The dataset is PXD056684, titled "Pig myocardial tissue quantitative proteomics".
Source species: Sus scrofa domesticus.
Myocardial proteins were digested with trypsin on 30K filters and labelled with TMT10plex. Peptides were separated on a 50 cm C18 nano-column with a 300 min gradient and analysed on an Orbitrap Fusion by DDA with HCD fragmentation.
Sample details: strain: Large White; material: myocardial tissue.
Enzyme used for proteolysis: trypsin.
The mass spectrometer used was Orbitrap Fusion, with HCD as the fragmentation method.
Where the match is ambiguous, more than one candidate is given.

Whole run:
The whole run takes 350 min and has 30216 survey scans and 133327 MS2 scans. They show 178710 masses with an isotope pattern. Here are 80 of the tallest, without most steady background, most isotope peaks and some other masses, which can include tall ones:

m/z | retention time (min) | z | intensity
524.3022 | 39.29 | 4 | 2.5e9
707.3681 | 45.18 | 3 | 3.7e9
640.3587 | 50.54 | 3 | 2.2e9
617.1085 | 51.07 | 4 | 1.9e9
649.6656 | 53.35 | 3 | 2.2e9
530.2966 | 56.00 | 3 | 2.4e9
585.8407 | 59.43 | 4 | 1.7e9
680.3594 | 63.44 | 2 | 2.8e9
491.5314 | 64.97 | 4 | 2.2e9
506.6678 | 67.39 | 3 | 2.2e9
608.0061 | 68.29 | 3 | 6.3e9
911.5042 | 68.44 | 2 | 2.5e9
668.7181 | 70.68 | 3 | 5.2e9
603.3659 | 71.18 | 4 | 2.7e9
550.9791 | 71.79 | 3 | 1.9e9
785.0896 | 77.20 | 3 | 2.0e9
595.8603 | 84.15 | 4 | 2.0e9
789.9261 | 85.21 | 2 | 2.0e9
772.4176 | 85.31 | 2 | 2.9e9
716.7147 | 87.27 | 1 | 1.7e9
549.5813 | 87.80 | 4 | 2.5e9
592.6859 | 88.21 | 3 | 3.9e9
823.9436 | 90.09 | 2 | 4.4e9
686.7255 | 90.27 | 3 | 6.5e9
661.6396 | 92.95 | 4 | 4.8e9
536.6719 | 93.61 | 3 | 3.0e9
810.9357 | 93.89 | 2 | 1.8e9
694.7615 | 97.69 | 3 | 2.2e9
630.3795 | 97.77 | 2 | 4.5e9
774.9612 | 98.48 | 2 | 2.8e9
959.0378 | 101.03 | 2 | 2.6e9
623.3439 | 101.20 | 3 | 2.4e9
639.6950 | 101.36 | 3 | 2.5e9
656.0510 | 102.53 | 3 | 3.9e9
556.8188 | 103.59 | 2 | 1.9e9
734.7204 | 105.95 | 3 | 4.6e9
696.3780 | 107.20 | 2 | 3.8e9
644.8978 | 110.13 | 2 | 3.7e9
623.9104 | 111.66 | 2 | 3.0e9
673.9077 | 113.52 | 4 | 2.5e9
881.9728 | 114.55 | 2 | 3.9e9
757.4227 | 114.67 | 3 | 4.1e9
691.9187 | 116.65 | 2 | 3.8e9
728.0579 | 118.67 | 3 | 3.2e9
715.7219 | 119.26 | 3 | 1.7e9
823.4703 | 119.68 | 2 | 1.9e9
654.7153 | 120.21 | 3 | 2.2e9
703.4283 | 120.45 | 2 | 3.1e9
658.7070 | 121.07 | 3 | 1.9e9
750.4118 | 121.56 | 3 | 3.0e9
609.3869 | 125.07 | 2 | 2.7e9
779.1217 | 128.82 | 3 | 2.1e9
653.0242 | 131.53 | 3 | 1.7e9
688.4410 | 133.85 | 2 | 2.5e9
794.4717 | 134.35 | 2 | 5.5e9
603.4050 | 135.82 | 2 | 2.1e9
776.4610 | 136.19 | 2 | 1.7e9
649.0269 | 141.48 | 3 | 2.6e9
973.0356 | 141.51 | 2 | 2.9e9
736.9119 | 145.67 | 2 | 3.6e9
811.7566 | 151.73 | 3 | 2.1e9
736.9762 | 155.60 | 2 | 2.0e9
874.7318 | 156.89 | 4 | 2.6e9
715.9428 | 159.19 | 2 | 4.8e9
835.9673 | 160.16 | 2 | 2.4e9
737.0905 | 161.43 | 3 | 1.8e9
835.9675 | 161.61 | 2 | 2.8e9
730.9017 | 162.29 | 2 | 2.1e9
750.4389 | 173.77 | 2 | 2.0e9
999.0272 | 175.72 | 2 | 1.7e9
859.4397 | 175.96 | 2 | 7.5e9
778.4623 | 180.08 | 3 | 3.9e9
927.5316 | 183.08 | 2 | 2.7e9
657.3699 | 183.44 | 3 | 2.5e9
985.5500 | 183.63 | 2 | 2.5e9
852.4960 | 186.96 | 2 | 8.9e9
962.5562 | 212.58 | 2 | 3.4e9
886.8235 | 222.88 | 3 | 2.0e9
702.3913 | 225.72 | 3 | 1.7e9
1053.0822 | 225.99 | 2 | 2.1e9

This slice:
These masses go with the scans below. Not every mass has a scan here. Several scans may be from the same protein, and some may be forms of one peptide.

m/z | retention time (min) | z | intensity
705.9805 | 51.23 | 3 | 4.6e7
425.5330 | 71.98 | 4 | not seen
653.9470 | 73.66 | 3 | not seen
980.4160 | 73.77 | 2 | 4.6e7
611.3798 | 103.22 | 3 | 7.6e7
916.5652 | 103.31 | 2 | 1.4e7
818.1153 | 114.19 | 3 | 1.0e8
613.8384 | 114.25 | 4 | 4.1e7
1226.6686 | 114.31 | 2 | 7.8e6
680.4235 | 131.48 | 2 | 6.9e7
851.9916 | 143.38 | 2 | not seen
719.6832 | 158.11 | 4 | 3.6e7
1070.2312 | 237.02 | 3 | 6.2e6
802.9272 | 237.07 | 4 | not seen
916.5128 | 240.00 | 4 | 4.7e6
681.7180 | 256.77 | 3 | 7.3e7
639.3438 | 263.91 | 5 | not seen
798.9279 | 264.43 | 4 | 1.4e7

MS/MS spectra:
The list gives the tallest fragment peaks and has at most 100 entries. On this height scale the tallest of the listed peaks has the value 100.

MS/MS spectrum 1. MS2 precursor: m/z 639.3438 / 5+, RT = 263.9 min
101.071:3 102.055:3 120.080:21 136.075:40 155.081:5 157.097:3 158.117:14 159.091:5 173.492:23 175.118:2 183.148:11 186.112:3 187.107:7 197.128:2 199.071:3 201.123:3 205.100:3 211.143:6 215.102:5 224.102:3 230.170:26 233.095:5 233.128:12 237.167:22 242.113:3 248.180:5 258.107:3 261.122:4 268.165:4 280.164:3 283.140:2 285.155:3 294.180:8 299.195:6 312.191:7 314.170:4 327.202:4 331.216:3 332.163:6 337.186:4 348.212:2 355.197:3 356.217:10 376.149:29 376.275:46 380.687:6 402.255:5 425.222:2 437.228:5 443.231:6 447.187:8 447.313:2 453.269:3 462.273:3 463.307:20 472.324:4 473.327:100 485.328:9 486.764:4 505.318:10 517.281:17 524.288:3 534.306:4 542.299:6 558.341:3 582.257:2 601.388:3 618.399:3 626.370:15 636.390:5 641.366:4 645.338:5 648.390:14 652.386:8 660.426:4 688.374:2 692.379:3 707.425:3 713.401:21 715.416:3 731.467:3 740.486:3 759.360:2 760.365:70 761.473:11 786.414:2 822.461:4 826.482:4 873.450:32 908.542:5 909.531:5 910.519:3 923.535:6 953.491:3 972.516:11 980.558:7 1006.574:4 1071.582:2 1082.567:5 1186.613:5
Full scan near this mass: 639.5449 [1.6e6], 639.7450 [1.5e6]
Assignments: 101.071 (immonium Q); 136.075 (immonium Y); 157.097 (internal VG); 183.148 (internal PL-CO); 187.107 (internal VD-CO); 197.128 (internal VP); 205.100 (internal TM-CO); 211.143 (internal PL); 215.102 (internal VD); 230.170 (tag ion); 233.095 (internal TM); 233.128 (internal PY-CO); 237.167 (y2(2+)); 261.122 (internal PY); 283.140 (internal GQP); 285.155 (internal VGQ); 294.180 (internal PLT-H2O); 312.191 (internal PLT); 314.170 (internal VVD); 331.216 (b1); 332.163 (internal TMV); 376.149 (internal PYD); 376.275 (y1); 402.255 (b2); 443.231 (internal PLTM); 447.187 (internal PYDA); 473.327 (y2); 517.281 (b3); 542.299 (internal PLTMV); 636.390 (y3); 641.366 (internal PLTMVV); 645.338 (b4); 707.425 (y4); 760.365 (b5); 822.461 (y5); 873.450 (b6); 972.516 (b7); 1071.582 (b8); 1082.567 (y7); 1186.613 (b9)
Peptide call: [TMT6plex]-TADQDLVVDVGQPLTMVVPYDAYPK[TMT6plex]
Match confidence: very strong
Alternative assignments: -

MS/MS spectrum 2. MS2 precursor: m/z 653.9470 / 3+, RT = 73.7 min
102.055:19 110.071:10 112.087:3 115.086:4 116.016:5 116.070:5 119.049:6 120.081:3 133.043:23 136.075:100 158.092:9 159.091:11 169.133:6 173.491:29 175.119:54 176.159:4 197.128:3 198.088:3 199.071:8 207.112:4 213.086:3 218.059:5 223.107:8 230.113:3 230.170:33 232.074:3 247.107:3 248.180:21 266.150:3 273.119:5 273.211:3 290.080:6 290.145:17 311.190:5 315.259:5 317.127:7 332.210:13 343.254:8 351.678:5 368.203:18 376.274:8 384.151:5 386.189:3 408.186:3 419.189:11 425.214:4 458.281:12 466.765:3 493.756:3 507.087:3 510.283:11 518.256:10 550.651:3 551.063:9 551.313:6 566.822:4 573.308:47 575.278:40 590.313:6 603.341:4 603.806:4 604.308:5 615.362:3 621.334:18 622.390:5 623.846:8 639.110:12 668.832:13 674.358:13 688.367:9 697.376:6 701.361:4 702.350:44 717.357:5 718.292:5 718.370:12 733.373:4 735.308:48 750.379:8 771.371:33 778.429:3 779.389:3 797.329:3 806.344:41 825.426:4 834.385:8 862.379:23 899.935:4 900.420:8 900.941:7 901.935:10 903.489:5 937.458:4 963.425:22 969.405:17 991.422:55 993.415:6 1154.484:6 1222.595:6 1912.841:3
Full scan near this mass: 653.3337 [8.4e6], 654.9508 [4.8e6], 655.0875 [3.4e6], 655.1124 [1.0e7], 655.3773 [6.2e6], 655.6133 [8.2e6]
Assignments: 102.055 (immonium E); 112.087 (immonium R-NH3); 133.043 (immonium C(cam)); 136.075 (immonium Y); 158.092 (y1-NH3); 175.119 (y1); 218.059 (internal C[Carbamidomethyl]G); 230.170 (tag ion); 232.074 (internal AC[Carbamidomethyl]); 273.119 (y2-NH3); 290.080 (internal EC[Carbamidomethyl]); 290.145 (y2); 315.259 (a1); 317.127 (internal C[Carbamidomethyl]GV); 343.254 (b1); 419.189 (y3); 458.281 (b2); 518.256 (y4); 573.308 (b3); 575.278 (y5); 674.358 (a4); 702.350 (b4); 735.308 (y6); 806.344 (y7); 834.385 (a5); 862.379 (b5); 963.425 (a6); 969.405 (y8); 991.422 (b6); 1154.484 (b7)
Peptide call: [TMT6plex]-LDDEC[Carbamidomethyl]EYAC[Carbamidomethyl]GVEDR
Match confidence: very strong
Alternative assignments: -

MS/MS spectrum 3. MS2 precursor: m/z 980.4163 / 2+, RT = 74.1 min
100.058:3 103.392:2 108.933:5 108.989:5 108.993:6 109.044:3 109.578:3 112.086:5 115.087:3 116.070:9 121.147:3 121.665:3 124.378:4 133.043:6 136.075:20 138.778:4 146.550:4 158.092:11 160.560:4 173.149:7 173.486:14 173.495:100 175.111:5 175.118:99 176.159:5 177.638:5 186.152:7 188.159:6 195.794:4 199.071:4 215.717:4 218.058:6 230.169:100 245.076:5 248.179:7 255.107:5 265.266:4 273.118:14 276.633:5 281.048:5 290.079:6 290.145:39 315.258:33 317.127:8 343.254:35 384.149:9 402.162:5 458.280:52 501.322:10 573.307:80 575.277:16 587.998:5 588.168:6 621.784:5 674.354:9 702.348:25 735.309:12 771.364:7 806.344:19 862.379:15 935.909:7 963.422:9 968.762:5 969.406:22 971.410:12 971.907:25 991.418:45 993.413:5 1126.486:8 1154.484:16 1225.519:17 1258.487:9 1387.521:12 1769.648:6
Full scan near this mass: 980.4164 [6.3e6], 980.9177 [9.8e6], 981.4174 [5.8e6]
The same neutral mass as scan 2, in a different charge state and at about the same time. Recurring here: scan 2's b6, b7, y1, y2, y5, y6, y7 and y8.
Assignments: 112.086 (immonium R-NH3); 133.043 (immonium C(cam)); 136.075 (immonium Y); 158.092 (y1-NH3); 175.118 (y1); 218.058 (internal C[Carbamidomethyl]G); 230.169 (tag ion); 245.076 (internal DE); 273.118 (y2-NH3); 290.079 (internal EC[Carbamidomethyl]); 290.145 (y2); 315.258 (a1); 317.127 (internal C[Carbamidomethyl]GV); 343.254 (b1); 402.162 (y3-NH3); 458.280 (b2); 573.307 (b3); 575.277 (y5); 674.354 (a4); 702.348 (b4); 735.309 (y6); 806.344 (y7); 862.379 (b5); 963.422 (a6); 969.406 (y8); 971.410 (p-H2O(2+)); 971.907 (p-NH3(2+)); 991.418 (b6); 1126.486 (a7); 1154.484 (b7); 1225.519 (b8); 1258.487 (y10); 1387.521 (y11)
Peptide call: [TMT6plex]-LDDEC[Carbamidomethyl]EYAC[Carbamidomethyl]GVEDR
Match confidence: very strong
Alternative assignments: -

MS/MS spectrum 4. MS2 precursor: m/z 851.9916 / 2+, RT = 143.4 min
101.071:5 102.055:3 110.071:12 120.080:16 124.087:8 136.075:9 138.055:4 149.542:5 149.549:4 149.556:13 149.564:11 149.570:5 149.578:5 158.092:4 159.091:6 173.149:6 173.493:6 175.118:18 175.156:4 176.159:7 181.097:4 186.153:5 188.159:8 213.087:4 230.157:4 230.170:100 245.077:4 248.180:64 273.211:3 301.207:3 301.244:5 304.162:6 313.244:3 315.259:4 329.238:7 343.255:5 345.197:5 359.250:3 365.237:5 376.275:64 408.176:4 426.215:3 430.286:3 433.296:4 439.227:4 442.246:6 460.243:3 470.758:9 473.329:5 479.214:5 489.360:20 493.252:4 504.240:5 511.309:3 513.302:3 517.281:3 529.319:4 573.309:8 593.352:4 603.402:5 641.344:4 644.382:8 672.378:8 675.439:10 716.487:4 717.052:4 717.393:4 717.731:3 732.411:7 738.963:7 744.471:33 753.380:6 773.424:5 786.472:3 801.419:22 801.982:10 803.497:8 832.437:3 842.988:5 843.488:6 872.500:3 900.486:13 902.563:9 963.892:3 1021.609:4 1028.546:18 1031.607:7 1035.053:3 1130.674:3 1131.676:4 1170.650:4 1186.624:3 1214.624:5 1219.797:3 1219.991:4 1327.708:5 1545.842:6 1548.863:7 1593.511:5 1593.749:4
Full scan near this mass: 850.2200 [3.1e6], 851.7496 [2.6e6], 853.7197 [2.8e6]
Assignments: 101.071 (immonium Q); 102.055 (immonium E); 159.091 (immonium W); 230.170 (tag ion); 345.197 (b1); 359.250 (y1-NH3); 376.275 (y1); 489.360 (y2); 573.309 (b2); 644.382 (a3); 672.378 (b3); 675.439 (y3); 773.424 (a4); 786.472 (y4-NH3); 801.419 (b4); 803.497 (y4); 842.988 (p-H2O(2+)); 843.488 (p-H2O(2+) 13C); 900.486 (b5); 902.563 (y5); 1028.546 (b6); 1031.607 (y6); 1130.674 (y7); 1131.676 (y7 13C); 1186.624 (a7); 1214.624 (b7); 1327.708 (b8)
Peptide call: [TMT6plex]-DK[Succinyl]VEVQWLK[TMT6plex]
Match confidence: strong
Alternative assignments: -

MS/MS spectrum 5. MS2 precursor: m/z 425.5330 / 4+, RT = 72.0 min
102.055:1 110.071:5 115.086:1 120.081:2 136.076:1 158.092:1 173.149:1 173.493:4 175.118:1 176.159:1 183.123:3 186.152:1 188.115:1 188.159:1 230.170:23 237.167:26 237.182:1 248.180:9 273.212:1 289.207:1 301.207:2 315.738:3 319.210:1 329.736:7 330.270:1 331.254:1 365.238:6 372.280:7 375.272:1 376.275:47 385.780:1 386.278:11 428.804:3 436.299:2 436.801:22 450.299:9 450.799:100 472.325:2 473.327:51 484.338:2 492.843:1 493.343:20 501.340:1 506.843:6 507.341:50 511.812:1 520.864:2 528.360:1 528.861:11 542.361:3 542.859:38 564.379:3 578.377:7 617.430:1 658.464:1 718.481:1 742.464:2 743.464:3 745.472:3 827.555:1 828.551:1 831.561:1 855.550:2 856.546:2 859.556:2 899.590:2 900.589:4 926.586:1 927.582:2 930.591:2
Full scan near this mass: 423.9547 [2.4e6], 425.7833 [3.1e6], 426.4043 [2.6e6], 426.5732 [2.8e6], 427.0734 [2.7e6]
Assignments: 102.055 (immonium E); 230.170 (tag ion); 237.167 (y2(2+)); 273.212 (a1); 301.207 (b1); 329.736 (b2(2+)); 376.275 (y1); 386.278 (b3(2+)); 450.799 (b4(2+)); 473.327 (y2); 507.341 (b5(2+)); 542.859 (b6(2+)); 578.377 (b7(2+)); 658.464 (b2); 900.589 (b4)
Peptide call: [TMT6plex]-AK[TMT6plex]LELAAAPK[TMT6plex]
Match confidence: very strong
Alternative assignments: -

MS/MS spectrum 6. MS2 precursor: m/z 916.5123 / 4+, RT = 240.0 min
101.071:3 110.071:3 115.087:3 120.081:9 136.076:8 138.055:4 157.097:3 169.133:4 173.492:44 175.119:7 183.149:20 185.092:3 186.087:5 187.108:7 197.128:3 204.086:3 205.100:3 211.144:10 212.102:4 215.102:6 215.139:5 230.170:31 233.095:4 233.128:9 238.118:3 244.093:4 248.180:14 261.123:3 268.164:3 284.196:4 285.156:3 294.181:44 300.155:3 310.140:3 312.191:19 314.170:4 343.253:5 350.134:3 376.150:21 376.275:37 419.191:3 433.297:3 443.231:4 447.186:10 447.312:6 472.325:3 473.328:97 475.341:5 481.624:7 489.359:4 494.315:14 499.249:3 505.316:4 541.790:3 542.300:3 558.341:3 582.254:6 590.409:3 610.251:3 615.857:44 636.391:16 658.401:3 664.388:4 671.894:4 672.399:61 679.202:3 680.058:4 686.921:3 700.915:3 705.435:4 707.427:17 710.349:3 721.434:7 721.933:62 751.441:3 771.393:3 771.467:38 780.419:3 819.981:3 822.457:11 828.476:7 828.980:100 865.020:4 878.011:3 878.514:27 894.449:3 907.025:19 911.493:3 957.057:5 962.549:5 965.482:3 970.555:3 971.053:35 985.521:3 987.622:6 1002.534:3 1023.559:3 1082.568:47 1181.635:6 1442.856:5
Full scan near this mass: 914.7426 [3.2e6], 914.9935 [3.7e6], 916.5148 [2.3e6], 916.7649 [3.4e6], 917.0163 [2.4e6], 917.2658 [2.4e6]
Compared with scan 1, the neutral mass is about 470.34 Da heavier. Recurring here: scan 1's y1, y2, y3, y4, y5 and y7. Moved by the same mass: that scan's b3 to 987.622 (b5 here), b7 to 1442.856 (b9 here).
Assignments: 101.071 (immonium Q); 136.076 (immonium Y); 157.097 (internal VG); 169.133 (internal VP-CO); 183.149 (internal PL-CO); 186.087 (internal GQ); 187.108 (internal VD-CO); 197.128 (internal VP); 205.100 (internal TM-CO); 211.144 (internal PL); 215.102 (internal VD); 215.139 (internal LT); 230.170 (tag ion); 233.095 (internal TM); 233.128 (internal PY-CO); 244.093 (internal DQ); 261.123 (internal PY); 285.156 (internal VGQ); 294.181 (internal PLT-H2O); 312.191 (internal PLT); 314.170 (internal VVD); 343.253 (b1); 350.134 (internal YDA); 376.150 (internal PYD); 376.275 (y1); 443.231 (internal PLTM); 447.186 (internal PYDA); 473.328 (y2); 494.315 (b5(2+)); 541.790 (y7(2+)); 542.300 (internal PLTMV); 558.341 (b6(2+)); 610.251 (internal PYDAY); 615.857 (b7(2+)); 636.391 (y3); 672.399 (b8(2+)); 707.427 (y4); 721.933 (b9(2+)); 771.467 (b10(2+)); 819.981 (b11-H2O(2+)); 822.457 (y5); 828.980 (b11(2+)); 878.514 (b12(2+)); 907.025 (b13(2+)); 962.549 (b14-NH3(2+)); 971.053 (b14(2+)); 985.521 (y6); 987.622 (b5); 1082.568 (y7); 1181.635 (y8); 1442.856 (b9)
Peptide call: [TMT6plex]-IK[TMT6plex]TADQDLVVDVGQPLTMVVPYDAYPK[TMT6plex]
Match confidence: very strong
Alternative assignments: -

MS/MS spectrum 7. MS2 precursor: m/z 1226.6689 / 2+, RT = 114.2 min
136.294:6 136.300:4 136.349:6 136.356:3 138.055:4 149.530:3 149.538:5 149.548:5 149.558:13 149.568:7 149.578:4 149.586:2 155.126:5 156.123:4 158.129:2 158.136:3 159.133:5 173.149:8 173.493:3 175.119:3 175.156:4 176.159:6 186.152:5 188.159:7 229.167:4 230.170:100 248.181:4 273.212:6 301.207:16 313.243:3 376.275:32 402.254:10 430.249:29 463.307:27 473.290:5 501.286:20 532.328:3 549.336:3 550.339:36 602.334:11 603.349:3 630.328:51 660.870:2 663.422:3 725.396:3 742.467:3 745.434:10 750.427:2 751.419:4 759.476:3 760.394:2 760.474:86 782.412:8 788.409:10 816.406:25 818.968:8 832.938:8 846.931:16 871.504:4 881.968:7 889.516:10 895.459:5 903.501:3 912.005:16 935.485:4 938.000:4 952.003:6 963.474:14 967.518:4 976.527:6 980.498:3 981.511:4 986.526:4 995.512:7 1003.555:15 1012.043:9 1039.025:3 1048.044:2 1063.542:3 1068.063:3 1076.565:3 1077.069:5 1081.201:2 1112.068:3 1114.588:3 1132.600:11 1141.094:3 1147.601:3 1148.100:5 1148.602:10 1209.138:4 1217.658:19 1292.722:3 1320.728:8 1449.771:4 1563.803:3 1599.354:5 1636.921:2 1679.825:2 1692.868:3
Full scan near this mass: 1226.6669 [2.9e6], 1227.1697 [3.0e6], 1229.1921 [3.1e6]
Assignments: 230.170 (tag ion); 273.212 (a1); 301.207 (b1); 376.275 (y1); 402.254 (a2); 430.249 (b2); 463.307 (y2); 473.290 (a3); 501.286 (b3); 532.328 (y3-H2O); 550.339 (y3); 602.334 (a4); 630.328 (b4); 660.870 (b7(2+)); 663.422 (y4); 725.396 (b8(2+)); 742.467 (y5-H2O); 745.434 (y9(2+)); 760.474 (y5); 782.412 (b9(2+)); 788.409 (a5); 816.406 (b5); 818.968 (y10(2+)); 846.931 (b10(2+)); 871.504 (y6-H2O); 889.516 (y6); 895.459 (b11(2+)); 903.501 (y11-NH3(2+)); 912.005 (y11(2+)); 935.485 (a6); 952.003 (b12(2+)); 963.474 (b6); 967.518 (y12-H2O(2+)); 976.527 (y12(2+)); 986.526 (y7-NH3); 995.512 (b13(2+)); 1003.555 (y7); 1012.043 (y13(2+)); 1039.025 (b14(2+)); 1076.565 (y14(2+)); 1077.069 (y14(2+) 13C); 1114.588 (y8-H2O); 1132.600 (y8); 1217.658 (p-H2O(2+)); 1320.728 (b7); 1449.771 (b8); 1563.803 (b9); 1636.921 (y10); 1692.868 (b10)
Peptide call: [TMT6plex]-AEAEWFK[TMT6plex]ENEPLSSK[TMT6plex]
Match confidence: very strong
Alternative assignments: -

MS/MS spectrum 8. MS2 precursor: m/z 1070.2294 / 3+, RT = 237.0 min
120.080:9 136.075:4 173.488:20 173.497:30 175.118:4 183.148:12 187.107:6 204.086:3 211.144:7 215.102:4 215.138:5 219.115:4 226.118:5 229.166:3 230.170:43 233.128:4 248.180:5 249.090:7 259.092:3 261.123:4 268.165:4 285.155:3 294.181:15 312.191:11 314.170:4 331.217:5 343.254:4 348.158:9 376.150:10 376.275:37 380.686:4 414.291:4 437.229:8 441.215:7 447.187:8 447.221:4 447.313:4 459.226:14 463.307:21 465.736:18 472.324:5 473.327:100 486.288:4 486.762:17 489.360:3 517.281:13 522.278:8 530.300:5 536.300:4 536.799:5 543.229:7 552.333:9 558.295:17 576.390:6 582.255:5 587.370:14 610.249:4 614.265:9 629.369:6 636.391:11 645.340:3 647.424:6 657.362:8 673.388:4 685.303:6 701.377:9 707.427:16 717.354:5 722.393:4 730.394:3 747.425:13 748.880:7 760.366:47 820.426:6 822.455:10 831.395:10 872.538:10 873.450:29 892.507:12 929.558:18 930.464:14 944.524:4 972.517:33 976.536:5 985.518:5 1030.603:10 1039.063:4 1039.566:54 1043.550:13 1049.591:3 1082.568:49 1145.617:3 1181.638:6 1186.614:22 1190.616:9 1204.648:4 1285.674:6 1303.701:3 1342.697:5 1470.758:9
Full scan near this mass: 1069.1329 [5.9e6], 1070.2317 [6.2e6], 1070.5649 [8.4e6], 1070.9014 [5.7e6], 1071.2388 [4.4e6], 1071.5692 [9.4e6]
Relative to scan 1, this peptide measures about 15.98 Da heavier. Shared peaks include that scan's b7, b9, y1, y2, y3, y4, y5 and y7.
Assignments: 136.075 (immonium Y); 230.170 (tag ion); 285.155 (internal VGQ); 294.181 (internal PLT-H2O); 312.191 (internal PLT); 314.170 (internal VVD); 331.217 (b1); 348.158 (internal TM[Oxidation]V); 376.150 (internal PYD); 376.275 (y1); 447.187 (internal PYDA); 459.226 (internal PLTM[Oxidation]); 473.327 (y2); 517.281 (b3); 558.295 (internal PLTM[Oxidation]V); 610.249 (internal PYDAY); 636.391 (y3); 645.340 (b4); 657.362 (internal PLTM[Oxidation]VV); 707.427 (y4); 760.366 (b5); 822.455 (y5); 873.450 (b6); 944.524 (a7); 972.517 (b7); 985.518 (y6); 1082.568 (y7); 1181.638 (y8); 1186.614 (b9); 1285.674 (b10); 1342.697 (b11); 1470.758 (b12)
Peptide call: [TMT6plex]-TADQDLVVDVGQPLTM[Oxidation]VVPYDAYPK[TMT6plex]
Match confidence: very strong
Alternative assignments: -

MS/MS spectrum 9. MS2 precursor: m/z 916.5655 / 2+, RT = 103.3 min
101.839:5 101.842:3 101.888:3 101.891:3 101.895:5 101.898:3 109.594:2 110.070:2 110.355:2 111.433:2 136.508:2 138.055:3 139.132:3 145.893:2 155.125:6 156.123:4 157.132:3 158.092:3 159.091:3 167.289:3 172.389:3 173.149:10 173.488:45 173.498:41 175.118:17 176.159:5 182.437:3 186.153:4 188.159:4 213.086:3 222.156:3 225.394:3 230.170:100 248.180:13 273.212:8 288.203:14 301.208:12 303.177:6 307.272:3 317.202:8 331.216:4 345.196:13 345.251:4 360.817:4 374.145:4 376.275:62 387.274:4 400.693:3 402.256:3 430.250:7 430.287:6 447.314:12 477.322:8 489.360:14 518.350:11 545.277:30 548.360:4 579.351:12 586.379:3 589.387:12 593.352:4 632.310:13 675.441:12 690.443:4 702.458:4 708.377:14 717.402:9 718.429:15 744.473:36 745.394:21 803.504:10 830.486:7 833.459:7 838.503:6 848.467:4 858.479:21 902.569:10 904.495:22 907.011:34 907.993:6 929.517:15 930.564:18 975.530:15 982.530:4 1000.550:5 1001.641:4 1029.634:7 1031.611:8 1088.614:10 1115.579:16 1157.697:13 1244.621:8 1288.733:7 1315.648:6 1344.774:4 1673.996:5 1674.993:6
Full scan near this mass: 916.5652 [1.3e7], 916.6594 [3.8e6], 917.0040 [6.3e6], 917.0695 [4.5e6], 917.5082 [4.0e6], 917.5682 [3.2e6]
Compared with scan 4, the neutral mass is about 129.15 Da heavier. The peaks in common include scan 4's b1, y1, y2, y3, y4, y5 and y6. Shifted by that mass: that scan's b2 to 702.458, b4 to 930.564, b5 to 1029.634, b6 to 1157.697.
Assignments: 159.091 (immonium W); 230.170 (tag ion); 317.202 (a1); 345.196 (b1); 376.275 (y1); 402.256 (y4(2+)); 489.360 (y2); 579.351 (b6(2+)); 586.379 (internal K[TMT6plex]VE); 675.441 (y3); 702.458 (b2); 744.473 (y8(2+)); 803.504 (y4); 902.569 (y5); 930.564 (b4); 1001.641 (a5); 1029.634 (b5); 1031.611 (y6); 1157.697 (b6)
Peptide call: [TMT6plex]-DK[TMT6plex]VEVQWLK[TMT6plex]
Match confidence: very strong
Alternative assignments: -
Probably co-isolated: [TMT6plex]-AEDSLLAADEAAAK[TMT6plex] [z=2] - 430.250 (b2); 447.314 (y2); 518.350 (y3); 545.277 (b3); 589.387 (y4); 632.310 (b4); 718.429 (y5); 745.394 (b5); 833.459 (y6); 858.479 (b6); 904.495 (y7); 929.517 (b7); 975.530 (y8); 1000.550 (b8); 1088.614 (y9); 1115.579 (b9); 1244.621 (b10); 1288.733 (y11)

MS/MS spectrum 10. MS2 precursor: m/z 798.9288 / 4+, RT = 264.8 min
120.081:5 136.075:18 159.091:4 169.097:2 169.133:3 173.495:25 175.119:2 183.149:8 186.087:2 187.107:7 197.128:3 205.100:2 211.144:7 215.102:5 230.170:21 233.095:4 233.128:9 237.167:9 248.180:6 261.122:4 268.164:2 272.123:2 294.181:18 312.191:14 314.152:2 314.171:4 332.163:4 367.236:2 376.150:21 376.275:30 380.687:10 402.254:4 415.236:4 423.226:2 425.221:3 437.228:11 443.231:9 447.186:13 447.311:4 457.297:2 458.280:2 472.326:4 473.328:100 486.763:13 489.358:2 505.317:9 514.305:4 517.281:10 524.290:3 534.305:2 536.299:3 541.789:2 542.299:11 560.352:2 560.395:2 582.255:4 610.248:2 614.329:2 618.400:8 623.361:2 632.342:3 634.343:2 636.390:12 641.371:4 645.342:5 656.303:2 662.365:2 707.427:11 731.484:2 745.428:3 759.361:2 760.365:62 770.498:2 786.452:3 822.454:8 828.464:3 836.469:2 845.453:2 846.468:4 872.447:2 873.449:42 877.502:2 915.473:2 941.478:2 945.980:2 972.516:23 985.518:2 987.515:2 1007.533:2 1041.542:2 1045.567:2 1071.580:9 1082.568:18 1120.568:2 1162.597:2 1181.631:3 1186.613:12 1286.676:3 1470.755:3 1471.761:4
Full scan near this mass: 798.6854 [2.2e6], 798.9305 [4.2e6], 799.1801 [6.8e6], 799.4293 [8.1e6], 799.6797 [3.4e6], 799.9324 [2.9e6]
Same neutral mass as scan 1, in a different charge state. Shared peaks include scan 1's b9, y1, y2, y2(2+), y3, y4, y5 and y7.
Assignments: 136.075 (immonium Y); 169.133 (internal VP-CO); 183.149 (internal PL-CO); 186.087 (internal GQ); 187.107 (internal VD-CO); 197.128 (internal VP); 205.100 (internal TM-CO); 211.144 (internal PL); 215.102 (internal VD); 230.170 (tag ion); 233.095 (internal TM); 233.128 (internal PY-CO); 237.167 (y2(2+)); 261.122 (internal PY); 272.123 (internal DVG); 294.181 (internal PLT-H2O); 312.191 (internal PLT); 314.152 (internal TMV-H2O); 314.171 (internal VVD); 332.163 (internal TMV); 376.150 (internal PYD); 376.275 (y1); 402.254 (b2); 443.231 (internal PLTM); 447.186 (internal PYDA); 473.328 (y2); 517.281 (b3); 541.789 (y7(2+)); 542.299 (internal PLTMV); 610.248 (internal PYDAY); 632.342 (y9-NH3(2+)); 636.390 (y3); 641.371 (internal PLTMVV); 645.342 (b4); 707.427 (y4); 760.365 (b5); 822.454 (y5); 845.453 (a6); 873.449 (b6); 972.516 (b7); 985.518 (y6); 1071.580 (b8); 1082.568 (y7); 1181.631 (y8); 1186.613 (b9); 1470.755 (b12); 1471.761 (b12 13C)
Peptide call: [TMT6plex]-TADQDLVVDVGQPLTMVVPYDAYPK[TMT6plex]
Match confidence: very strong
Alternative assignments: -

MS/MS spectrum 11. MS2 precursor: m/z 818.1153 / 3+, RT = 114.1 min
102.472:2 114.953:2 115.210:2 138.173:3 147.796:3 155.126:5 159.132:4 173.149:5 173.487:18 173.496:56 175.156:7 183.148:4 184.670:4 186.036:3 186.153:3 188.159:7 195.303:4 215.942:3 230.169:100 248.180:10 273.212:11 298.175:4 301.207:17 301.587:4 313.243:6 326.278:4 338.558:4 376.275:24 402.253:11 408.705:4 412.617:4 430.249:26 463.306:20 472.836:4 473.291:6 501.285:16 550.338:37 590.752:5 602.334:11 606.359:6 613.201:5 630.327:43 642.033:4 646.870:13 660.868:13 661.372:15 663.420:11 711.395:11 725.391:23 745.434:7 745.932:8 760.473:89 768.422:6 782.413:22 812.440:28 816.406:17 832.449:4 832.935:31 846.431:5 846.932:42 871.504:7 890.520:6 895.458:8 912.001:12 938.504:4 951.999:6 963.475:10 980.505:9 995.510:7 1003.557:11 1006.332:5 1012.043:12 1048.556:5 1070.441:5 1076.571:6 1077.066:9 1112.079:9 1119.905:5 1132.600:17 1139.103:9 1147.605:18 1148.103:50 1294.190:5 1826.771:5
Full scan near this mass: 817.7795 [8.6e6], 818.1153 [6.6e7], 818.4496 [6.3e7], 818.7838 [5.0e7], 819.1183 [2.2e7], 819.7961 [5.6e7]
The same neutral mass as scan 7, in a different charge state and at about the same time. Shared peaks include scan 7's y4, y5, y7, y8, y9(2+), y11(2+), y13(2+) and y14(2+).
Assignments: 230.169 (tag ion); 273.212 (a1); 298.175 (internal PLS); 301.207 (b1); 376.275 (y1); 402.253 (a2); 430.249 (b2); 463.306 (y2); 473.291 (a3); 501.285 (b3); 550.338 (y3); 602.334 (a4); 630.327 (b4); 660.868 (b7(2+)); 661.372 (b7(2+) 13C); 663.420 (y4); 725.391 (b8(2+)); 745.434 (y9(2+)); 745.932 (y9(2+) 13C); 760.473 (y5); 782.413 (b9(2+)); 812.440 (p-NH3(3+)); 816.406 (b5); 846.932 (b10(2+)); 871.504 (y6-H2O); 895.458 (b11(2+)); 912.001 (y11(2+)); 951.999 (b12(2+)); 963.475 (b6); 995.510 (b13(2+)); 1003.557 (y7); 1012.043 (y13(2+)); 1076.571 (y14(2+)); 1077.066 (y14(2+) 13C); 1132.600 (y8)
Peptide call: [TMT6plex]-AEAEWFK[TMT6plex]ENEPLSSK[TMT6plex]
Match confidence: very strong
Alternative assignments: -

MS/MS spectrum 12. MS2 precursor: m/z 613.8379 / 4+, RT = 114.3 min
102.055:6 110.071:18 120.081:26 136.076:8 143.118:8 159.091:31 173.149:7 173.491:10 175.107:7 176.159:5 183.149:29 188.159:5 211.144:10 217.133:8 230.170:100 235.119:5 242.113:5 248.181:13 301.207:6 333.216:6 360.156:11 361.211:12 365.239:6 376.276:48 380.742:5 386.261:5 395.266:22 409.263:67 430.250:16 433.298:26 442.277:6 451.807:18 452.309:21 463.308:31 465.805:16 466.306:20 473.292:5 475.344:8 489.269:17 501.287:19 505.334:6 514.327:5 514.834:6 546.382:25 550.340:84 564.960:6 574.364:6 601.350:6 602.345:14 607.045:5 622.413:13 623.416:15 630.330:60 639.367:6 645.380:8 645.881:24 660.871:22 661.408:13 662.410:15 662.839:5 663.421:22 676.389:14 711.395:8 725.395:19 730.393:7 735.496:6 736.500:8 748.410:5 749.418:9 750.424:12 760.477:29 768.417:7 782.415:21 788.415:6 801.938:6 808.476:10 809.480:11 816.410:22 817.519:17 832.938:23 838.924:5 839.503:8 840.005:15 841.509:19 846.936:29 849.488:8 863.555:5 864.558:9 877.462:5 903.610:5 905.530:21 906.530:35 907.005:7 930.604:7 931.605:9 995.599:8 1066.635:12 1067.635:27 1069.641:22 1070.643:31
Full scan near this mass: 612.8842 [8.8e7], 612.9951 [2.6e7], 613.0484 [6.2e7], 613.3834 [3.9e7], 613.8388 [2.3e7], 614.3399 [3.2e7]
The same neutral mass as scan 7, in a different charge state and at about the same time. The peaks in common include that scan's b8(2+), b9(2+), b10(2+), y1, y2, y3, y4 and y5.
Assignments: 102.055 (immonium E); 120.081 (immonium F); 159.091 (immonium W); 230.170 (tag ion); 301.207 (b1); 376.276 (y1); 380.742 (y5(2+)); 430.250 (b2); 463.308 (y2); 473.292 (a3); 501.287 (b3); 550.340 (y3); 601.350 (internal K[TMT6plex]EN); 630.330 (b4); 660.871 (b7(2+)); 663.421 (y4); 725.395 (b8(2+)); 730.393 (internal K[TMT6plex]ENE); 760.477 (y5); 782.415 (b9(2+)); 788.415 (a5); 816.410 (b5); 846.936 (b10(2+))
Peptide call: [TMT6plex]-AEAEWFK[TMT6plex]ENEPLSSK[TMT6plex]
Match confidence: very strong
Alternative assignments: -

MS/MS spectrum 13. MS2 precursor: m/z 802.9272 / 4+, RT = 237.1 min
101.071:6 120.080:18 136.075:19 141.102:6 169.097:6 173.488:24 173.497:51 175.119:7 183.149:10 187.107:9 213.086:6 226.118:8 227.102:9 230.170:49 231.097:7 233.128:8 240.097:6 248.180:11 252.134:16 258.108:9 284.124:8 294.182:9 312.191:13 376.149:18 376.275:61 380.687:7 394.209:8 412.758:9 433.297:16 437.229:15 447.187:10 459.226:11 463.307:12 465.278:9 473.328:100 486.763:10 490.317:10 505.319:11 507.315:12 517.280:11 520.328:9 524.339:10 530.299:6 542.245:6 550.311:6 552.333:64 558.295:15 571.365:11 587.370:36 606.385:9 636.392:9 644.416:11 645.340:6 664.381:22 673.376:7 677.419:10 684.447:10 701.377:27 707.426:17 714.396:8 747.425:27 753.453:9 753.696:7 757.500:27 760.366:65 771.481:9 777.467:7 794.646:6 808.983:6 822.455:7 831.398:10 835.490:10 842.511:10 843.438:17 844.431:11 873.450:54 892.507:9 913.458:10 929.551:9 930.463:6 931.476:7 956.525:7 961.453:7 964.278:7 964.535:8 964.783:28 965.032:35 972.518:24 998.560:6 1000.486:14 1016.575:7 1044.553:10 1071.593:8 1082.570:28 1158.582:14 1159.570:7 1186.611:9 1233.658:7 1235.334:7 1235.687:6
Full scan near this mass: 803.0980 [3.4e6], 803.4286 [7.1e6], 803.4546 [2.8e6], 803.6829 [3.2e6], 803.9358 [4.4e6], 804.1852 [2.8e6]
The same neutral mass as scan 8, in a different charge state and at about the same time. Recurring here: that scan's b7, b9, y1, y2, y3, y4, y5 and y7.
Assignments: 101.071 (immonium Q); 136.075 (immonium Y); 230.170 (tag ion); 294.182 (internal PLT-H2O); 312.191 (internal PLT); 376.149 (internal PYD); 376.275 (y1); 447.187 (internal PYDA); 459.226 (internal PLTM[Oxidation]); 473.328 (y2); 517.280 (b3); 558.295 (internal PLTM[Oxidation]V); 636.392 (y3); 645.340 (b4); 707.426 (y4); 760.366 (b5); 822.455 (y5); 873.450 (b6); 972.518 (b7); 1071.593 (b8); 1082.570 (y7); 1186.611 (b9)
Peptide call: [TMT6plex]-TADQDLVVDVGQPLTM[Oxidation]VVPYDAYPK[TMT6plex]
Match confidence: very strong
Alternative assignments: -

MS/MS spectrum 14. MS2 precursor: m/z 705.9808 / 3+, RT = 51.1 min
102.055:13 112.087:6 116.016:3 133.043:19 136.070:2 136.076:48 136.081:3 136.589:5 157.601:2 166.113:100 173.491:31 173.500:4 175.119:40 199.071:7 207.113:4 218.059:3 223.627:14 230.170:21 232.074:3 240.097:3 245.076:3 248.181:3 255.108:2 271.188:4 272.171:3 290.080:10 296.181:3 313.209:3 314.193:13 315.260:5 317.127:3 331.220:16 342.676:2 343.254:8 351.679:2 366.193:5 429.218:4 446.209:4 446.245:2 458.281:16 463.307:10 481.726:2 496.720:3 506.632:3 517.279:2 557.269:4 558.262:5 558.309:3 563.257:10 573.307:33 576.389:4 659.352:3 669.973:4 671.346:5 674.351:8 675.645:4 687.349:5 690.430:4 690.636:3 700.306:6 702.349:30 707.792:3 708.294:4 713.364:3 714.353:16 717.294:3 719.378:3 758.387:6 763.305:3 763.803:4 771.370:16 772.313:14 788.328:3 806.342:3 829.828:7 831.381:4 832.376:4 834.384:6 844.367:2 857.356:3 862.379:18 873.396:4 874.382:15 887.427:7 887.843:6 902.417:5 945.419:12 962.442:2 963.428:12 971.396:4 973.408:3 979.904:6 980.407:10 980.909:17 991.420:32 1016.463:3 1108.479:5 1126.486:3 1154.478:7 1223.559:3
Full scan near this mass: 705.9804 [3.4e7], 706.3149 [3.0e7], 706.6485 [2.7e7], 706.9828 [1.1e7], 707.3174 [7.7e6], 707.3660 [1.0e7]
Relative to scan 2, this peptide measures about 156.10 Da heavier. Recurring here: scan 2's b1, b2, b3, b4, b5, b6, b7 and y1. Shifted by that mass: scan 2's y2 to 446.245 (y3 here), y4 to 674.351 (y5 here), y7 to 962.442 (y8 here).
Assignments: 102.055 (immonium E); 112.087 (immonium R-NH3); 133.043 (immonium C(cam)); 136.076 (immonium Y); 157.601 (y2-NH3(2+)); 166.113 (y2(2+)); 175.119 (y1); 218.059 (internal C[Carbamidomethyl]G); 223.627 (y3(2+)); 230.170 (tag ion); 232.074 (internal AC[Carbamidomethyl]); 245.076 (internal DE); 290.080 (internal EC[Carbamidomethyl]); 313.209 (y2-H2O); 314.193 (y2-NH3); 315.260 (a1); 317.127 (internal C[Carbamidomethyl]GV); 331.220 (y2); 343.254 (b1); 366.193 (y6(2+)); 429.218 (y3-NH3); 446.209 (y7(2+)); 446.245 (y3); 458.281 (b2); 481.726 (y8(2+)); 558.262 (y4-NH3); 563.257 (y9(2+)); 573.307 (b3); 674.351 (y5); 700.306 (p-NH3(3+)); 702.349 (b4); 707.792 (y11(2+)); 708.294 (y11(2+) 13C); 713.364 (y6-H2O); 714.353 (y6-NH3); 763.305 (y12-H2O(2+)); 763.803 (y12-NH3(2+)); 772.313 (y12(2+)); 829.828 (y13(2+)); 834.384 (a5); 844.367 (b5-H2O); 862.379 (b5); 873.396 (y7-H2O); 874.382 (y7-NH3); 945.419 (y8-NH3); 962.442 (y8); 963.428 (a6); 973.408 (b6-H2O); 991.420 (b6); 1108.479 (y9-NH3); 1126.486 (a7); 1154.478 (b7)
Peptide call: [TMT6plex]-LDDEC[Carbamidomethyl]EYAC[Carbamidomethyl]GVEDRR
Match confidence: very strong
Alternative assignments: -

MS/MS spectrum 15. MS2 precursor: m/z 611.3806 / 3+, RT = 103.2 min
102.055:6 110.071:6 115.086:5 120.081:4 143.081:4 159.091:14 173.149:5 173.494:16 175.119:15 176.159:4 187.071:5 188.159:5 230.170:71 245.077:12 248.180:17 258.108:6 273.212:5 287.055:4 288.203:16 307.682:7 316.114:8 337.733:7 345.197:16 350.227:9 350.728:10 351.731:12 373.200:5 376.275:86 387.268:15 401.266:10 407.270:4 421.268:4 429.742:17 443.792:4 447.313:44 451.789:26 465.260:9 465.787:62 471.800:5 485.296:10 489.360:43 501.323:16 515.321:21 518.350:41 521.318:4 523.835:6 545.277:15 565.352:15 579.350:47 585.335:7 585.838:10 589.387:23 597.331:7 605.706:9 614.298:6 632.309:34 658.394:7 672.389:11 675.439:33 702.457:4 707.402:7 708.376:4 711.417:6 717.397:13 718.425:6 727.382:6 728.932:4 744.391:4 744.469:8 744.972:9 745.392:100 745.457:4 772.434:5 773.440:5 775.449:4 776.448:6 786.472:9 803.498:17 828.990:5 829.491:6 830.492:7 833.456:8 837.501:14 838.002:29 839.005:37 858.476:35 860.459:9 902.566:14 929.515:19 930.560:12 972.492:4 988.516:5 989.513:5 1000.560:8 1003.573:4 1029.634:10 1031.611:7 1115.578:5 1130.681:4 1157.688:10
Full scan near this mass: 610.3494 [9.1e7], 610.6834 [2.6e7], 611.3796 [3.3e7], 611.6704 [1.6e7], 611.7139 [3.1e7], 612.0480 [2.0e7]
The same neutral mass as scan 9, at another charge and at about the same time. The peaks in common include scan 9's b6(2+), y1, y2, y3, y4, y5, y6 and y8(2+).
Assignments: 102.055 (immonium E); 159.091 (immonium W); 230.170 (tag ion); 345.197 (b1); 351.731 (b2(2+)); 376.275 (y1); 401.266 (b3(2+)); 451.789 (y5(2+)); 465.787 (b4(2+)); 489.360 (y2); 515.321 (b5(2+)); 579.350 (b6(2+)); 605.706 (p-NH3(3+)); 672.389 (b7(2+)); 675.439 (y3); 702.457 (b2); 728.932 (b8(2+)); 744.469 (y8(2+)); 744.972 (y8(2+) 13C); 786.472 (y4-NH3); 803.498 (y4); 902.566 (y5); 930.560 (b4); 1029.634 (b5); 1031.611 (y6); 1130.681 (y7); 1157.688 (b6)
Peptide call: [TMT6plex]-DK[TMT6plex]VEVQWLK[TMT6plex]
Match confidence: very strong
Alternative assignments: -
Probably co-isolated: [TMT6plex]-AEDSLLAADEAAAK[TMT6plex] [z=3] - 447.313 (y2); 518.350 (y3); 545.277 (b3); 589.387 (y4); 632.309 (b4); 718.425 (y5); 745.392 (b5); 833.456 (y6); 858.476 (b6); 929.515 (b7); 1115.578 (b9)

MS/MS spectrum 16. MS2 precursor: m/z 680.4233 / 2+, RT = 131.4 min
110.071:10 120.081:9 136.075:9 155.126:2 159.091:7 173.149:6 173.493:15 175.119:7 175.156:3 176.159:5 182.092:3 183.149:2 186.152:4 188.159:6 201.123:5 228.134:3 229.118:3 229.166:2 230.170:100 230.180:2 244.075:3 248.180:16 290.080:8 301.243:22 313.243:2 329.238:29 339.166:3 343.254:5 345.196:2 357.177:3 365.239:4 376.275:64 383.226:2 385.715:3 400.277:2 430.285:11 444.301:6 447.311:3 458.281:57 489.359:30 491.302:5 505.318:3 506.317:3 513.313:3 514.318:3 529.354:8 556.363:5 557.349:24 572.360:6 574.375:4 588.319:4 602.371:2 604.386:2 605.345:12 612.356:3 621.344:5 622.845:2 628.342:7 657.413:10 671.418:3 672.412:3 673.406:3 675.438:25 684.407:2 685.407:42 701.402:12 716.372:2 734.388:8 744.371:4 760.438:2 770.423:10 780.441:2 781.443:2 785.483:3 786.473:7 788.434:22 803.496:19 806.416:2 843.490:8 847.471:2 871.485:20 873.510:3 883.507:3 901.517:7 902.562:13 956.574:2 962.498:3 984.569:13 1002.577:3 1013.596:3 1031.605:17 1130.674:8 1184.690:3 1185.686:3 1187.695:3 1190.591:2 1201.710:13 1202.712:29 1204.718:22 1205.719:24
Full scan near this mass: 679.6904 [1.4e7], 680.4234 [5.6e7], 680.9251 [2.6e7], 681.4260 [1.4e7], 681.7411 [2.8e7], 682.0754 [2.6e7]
Relative to scan 9, the neutral mass is about 472.28 Da lighter. The peaks in common include scan 9's y1, y2, y3, y4, y5 and y6. Shifted by that mass: that scan's b4 to 458.281 (b2 here), b5 to 557.349 (b3 here), b6 to 685.407 (b4 here).
Assignments: 159.091 (immonium W); 201.123 (internal EV-CO); 228.134 (internal VQ); 229.118 (internal EV); 230.170 (tag ion); 301.243 (a1); 329.238 (b1); 339.166 (internal EVQ-H2O); 357.177 (internal EVQ); 376.275 (y1); 430.285 (a2); 458.281 (b2); 489.359 (y2); 529.354 (a3); 557.349 (b3); 657.413 (a4); 671.418 (p-H2O(2+)); 675.438 (y3); 685.407 (b4); 785.483 (y4-H2O); 786.473 (y4-NH3); 803.496 (y4); 843.490 (a5); 871.485 (b5); 902.562 (y5); 956.574 (a6); 984.569 (b6); 1013.596 (y6-H2O); 1031.605 (y6)
Peptide call: [TMT6plex]-VEVQWLK[TMT6plex]
Match confidence: very strong
Alternative assignments: -

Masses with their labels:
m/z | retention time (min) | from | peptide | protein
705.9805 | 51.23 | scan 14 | [TMT6plex]-LDDEC[Carbamidomethyl]EYAC[Carbamidomethyl]GVEDRR | Titin (A0A8D1CN76)
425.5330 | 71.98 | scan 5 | [TMT6plex]-AK[TMT6plex]LELAAAPK[TMT6plex] | Titin (A0A8D1CN76)
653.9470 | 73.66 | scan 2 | [TMT6plex]-LDDEC[Carbamidomethyl]EYAC[Carbamidomethyl]GVEDR | Titin (A0A8D1CN76)
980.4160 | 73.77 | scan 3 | [TMT6plex]-LDDEC[Carbamidomethyl]EYAC[Carbamidomethyl]GVEDR | Titin (A0A8D1CN76)
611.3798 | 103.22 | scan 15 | [TMT6plex]-DK[TMT6plex]VEVQWLK[TMT6plex] | Titin (A0A8D1CN76)
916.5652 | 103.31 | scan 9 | [TMT6plex]-DK[TMT6plex]VEVQWLK[TMT6plex] | Titin (A0A8D1CN76)
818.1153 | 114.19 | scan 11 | [TMT6plex]-AEAEWFK[TMT6plex]ENEPLSSK[TMT6plex] | Titin (A0A8D1CN76)
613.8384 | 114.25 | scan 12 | [TMT6plex]-AEAEWFK[TMT6plex]ENEPLSSK[TMT6plex] | Titin (A0A8D1CN76)
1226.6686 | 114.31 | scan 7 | [TMT6plex]-AEAEWFK[TMT6plex]ENEPLSSK[TMT6plex] | Titin (A0A8D1CN76)
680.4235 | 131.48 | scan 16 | [TMT6plex]-VEVQWLK[TMT6plex] | Titin (A0A8D1CN76)
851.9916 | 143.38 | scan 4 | [TMT6plex]-DK[Succinyl]VEVQWLK[TMT6plex] | Titin (A0A8D1CN76)
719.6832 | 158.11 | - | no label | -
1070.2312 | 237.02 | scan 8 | [TMT6plex]-TADQDLVVDVGQPLTM[Oxidation]VVPYDAYPK[TMT6plex] | Titin (A0A8D1CN76)
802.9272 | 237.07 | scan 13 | [TMT6plex]-TADQDLVVDVGQPLTM[Oxidation]VVPYDAYPK[TMT6plex] | Titin (A0A8D1CN76)
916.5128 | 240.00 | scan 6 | [TMT6plex]-IK[TMT6plex]TADQDLVVDVGQPLTMVVPYDAYPK[TMT6plex] | Titin (A0A8D1CN76)
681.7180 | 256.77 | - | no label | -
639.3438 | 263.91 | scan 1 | [TMT6plex]-TADQDLVVDVGQPLTMVVPYDAYPK[TMT6plex] | Titin (A0A8D1CN76)
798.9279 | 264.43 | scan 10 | [TMT6plex]-TADQDLVVDVGQPLTMVVPYDAYPK[TMT6plex] | Titin (A0A8D1CN76)

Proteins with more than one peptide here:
- Scans 1, 2, 3, 4, 5, 6, 7, 8, 9, 10, 11, 12, 13, 14, 15 and 16: 8 peptides of Titin (A0A8D1CN76). These scans cover residues 6483-6497, 6535-6543 and 6589-6640 of its 27023 residues.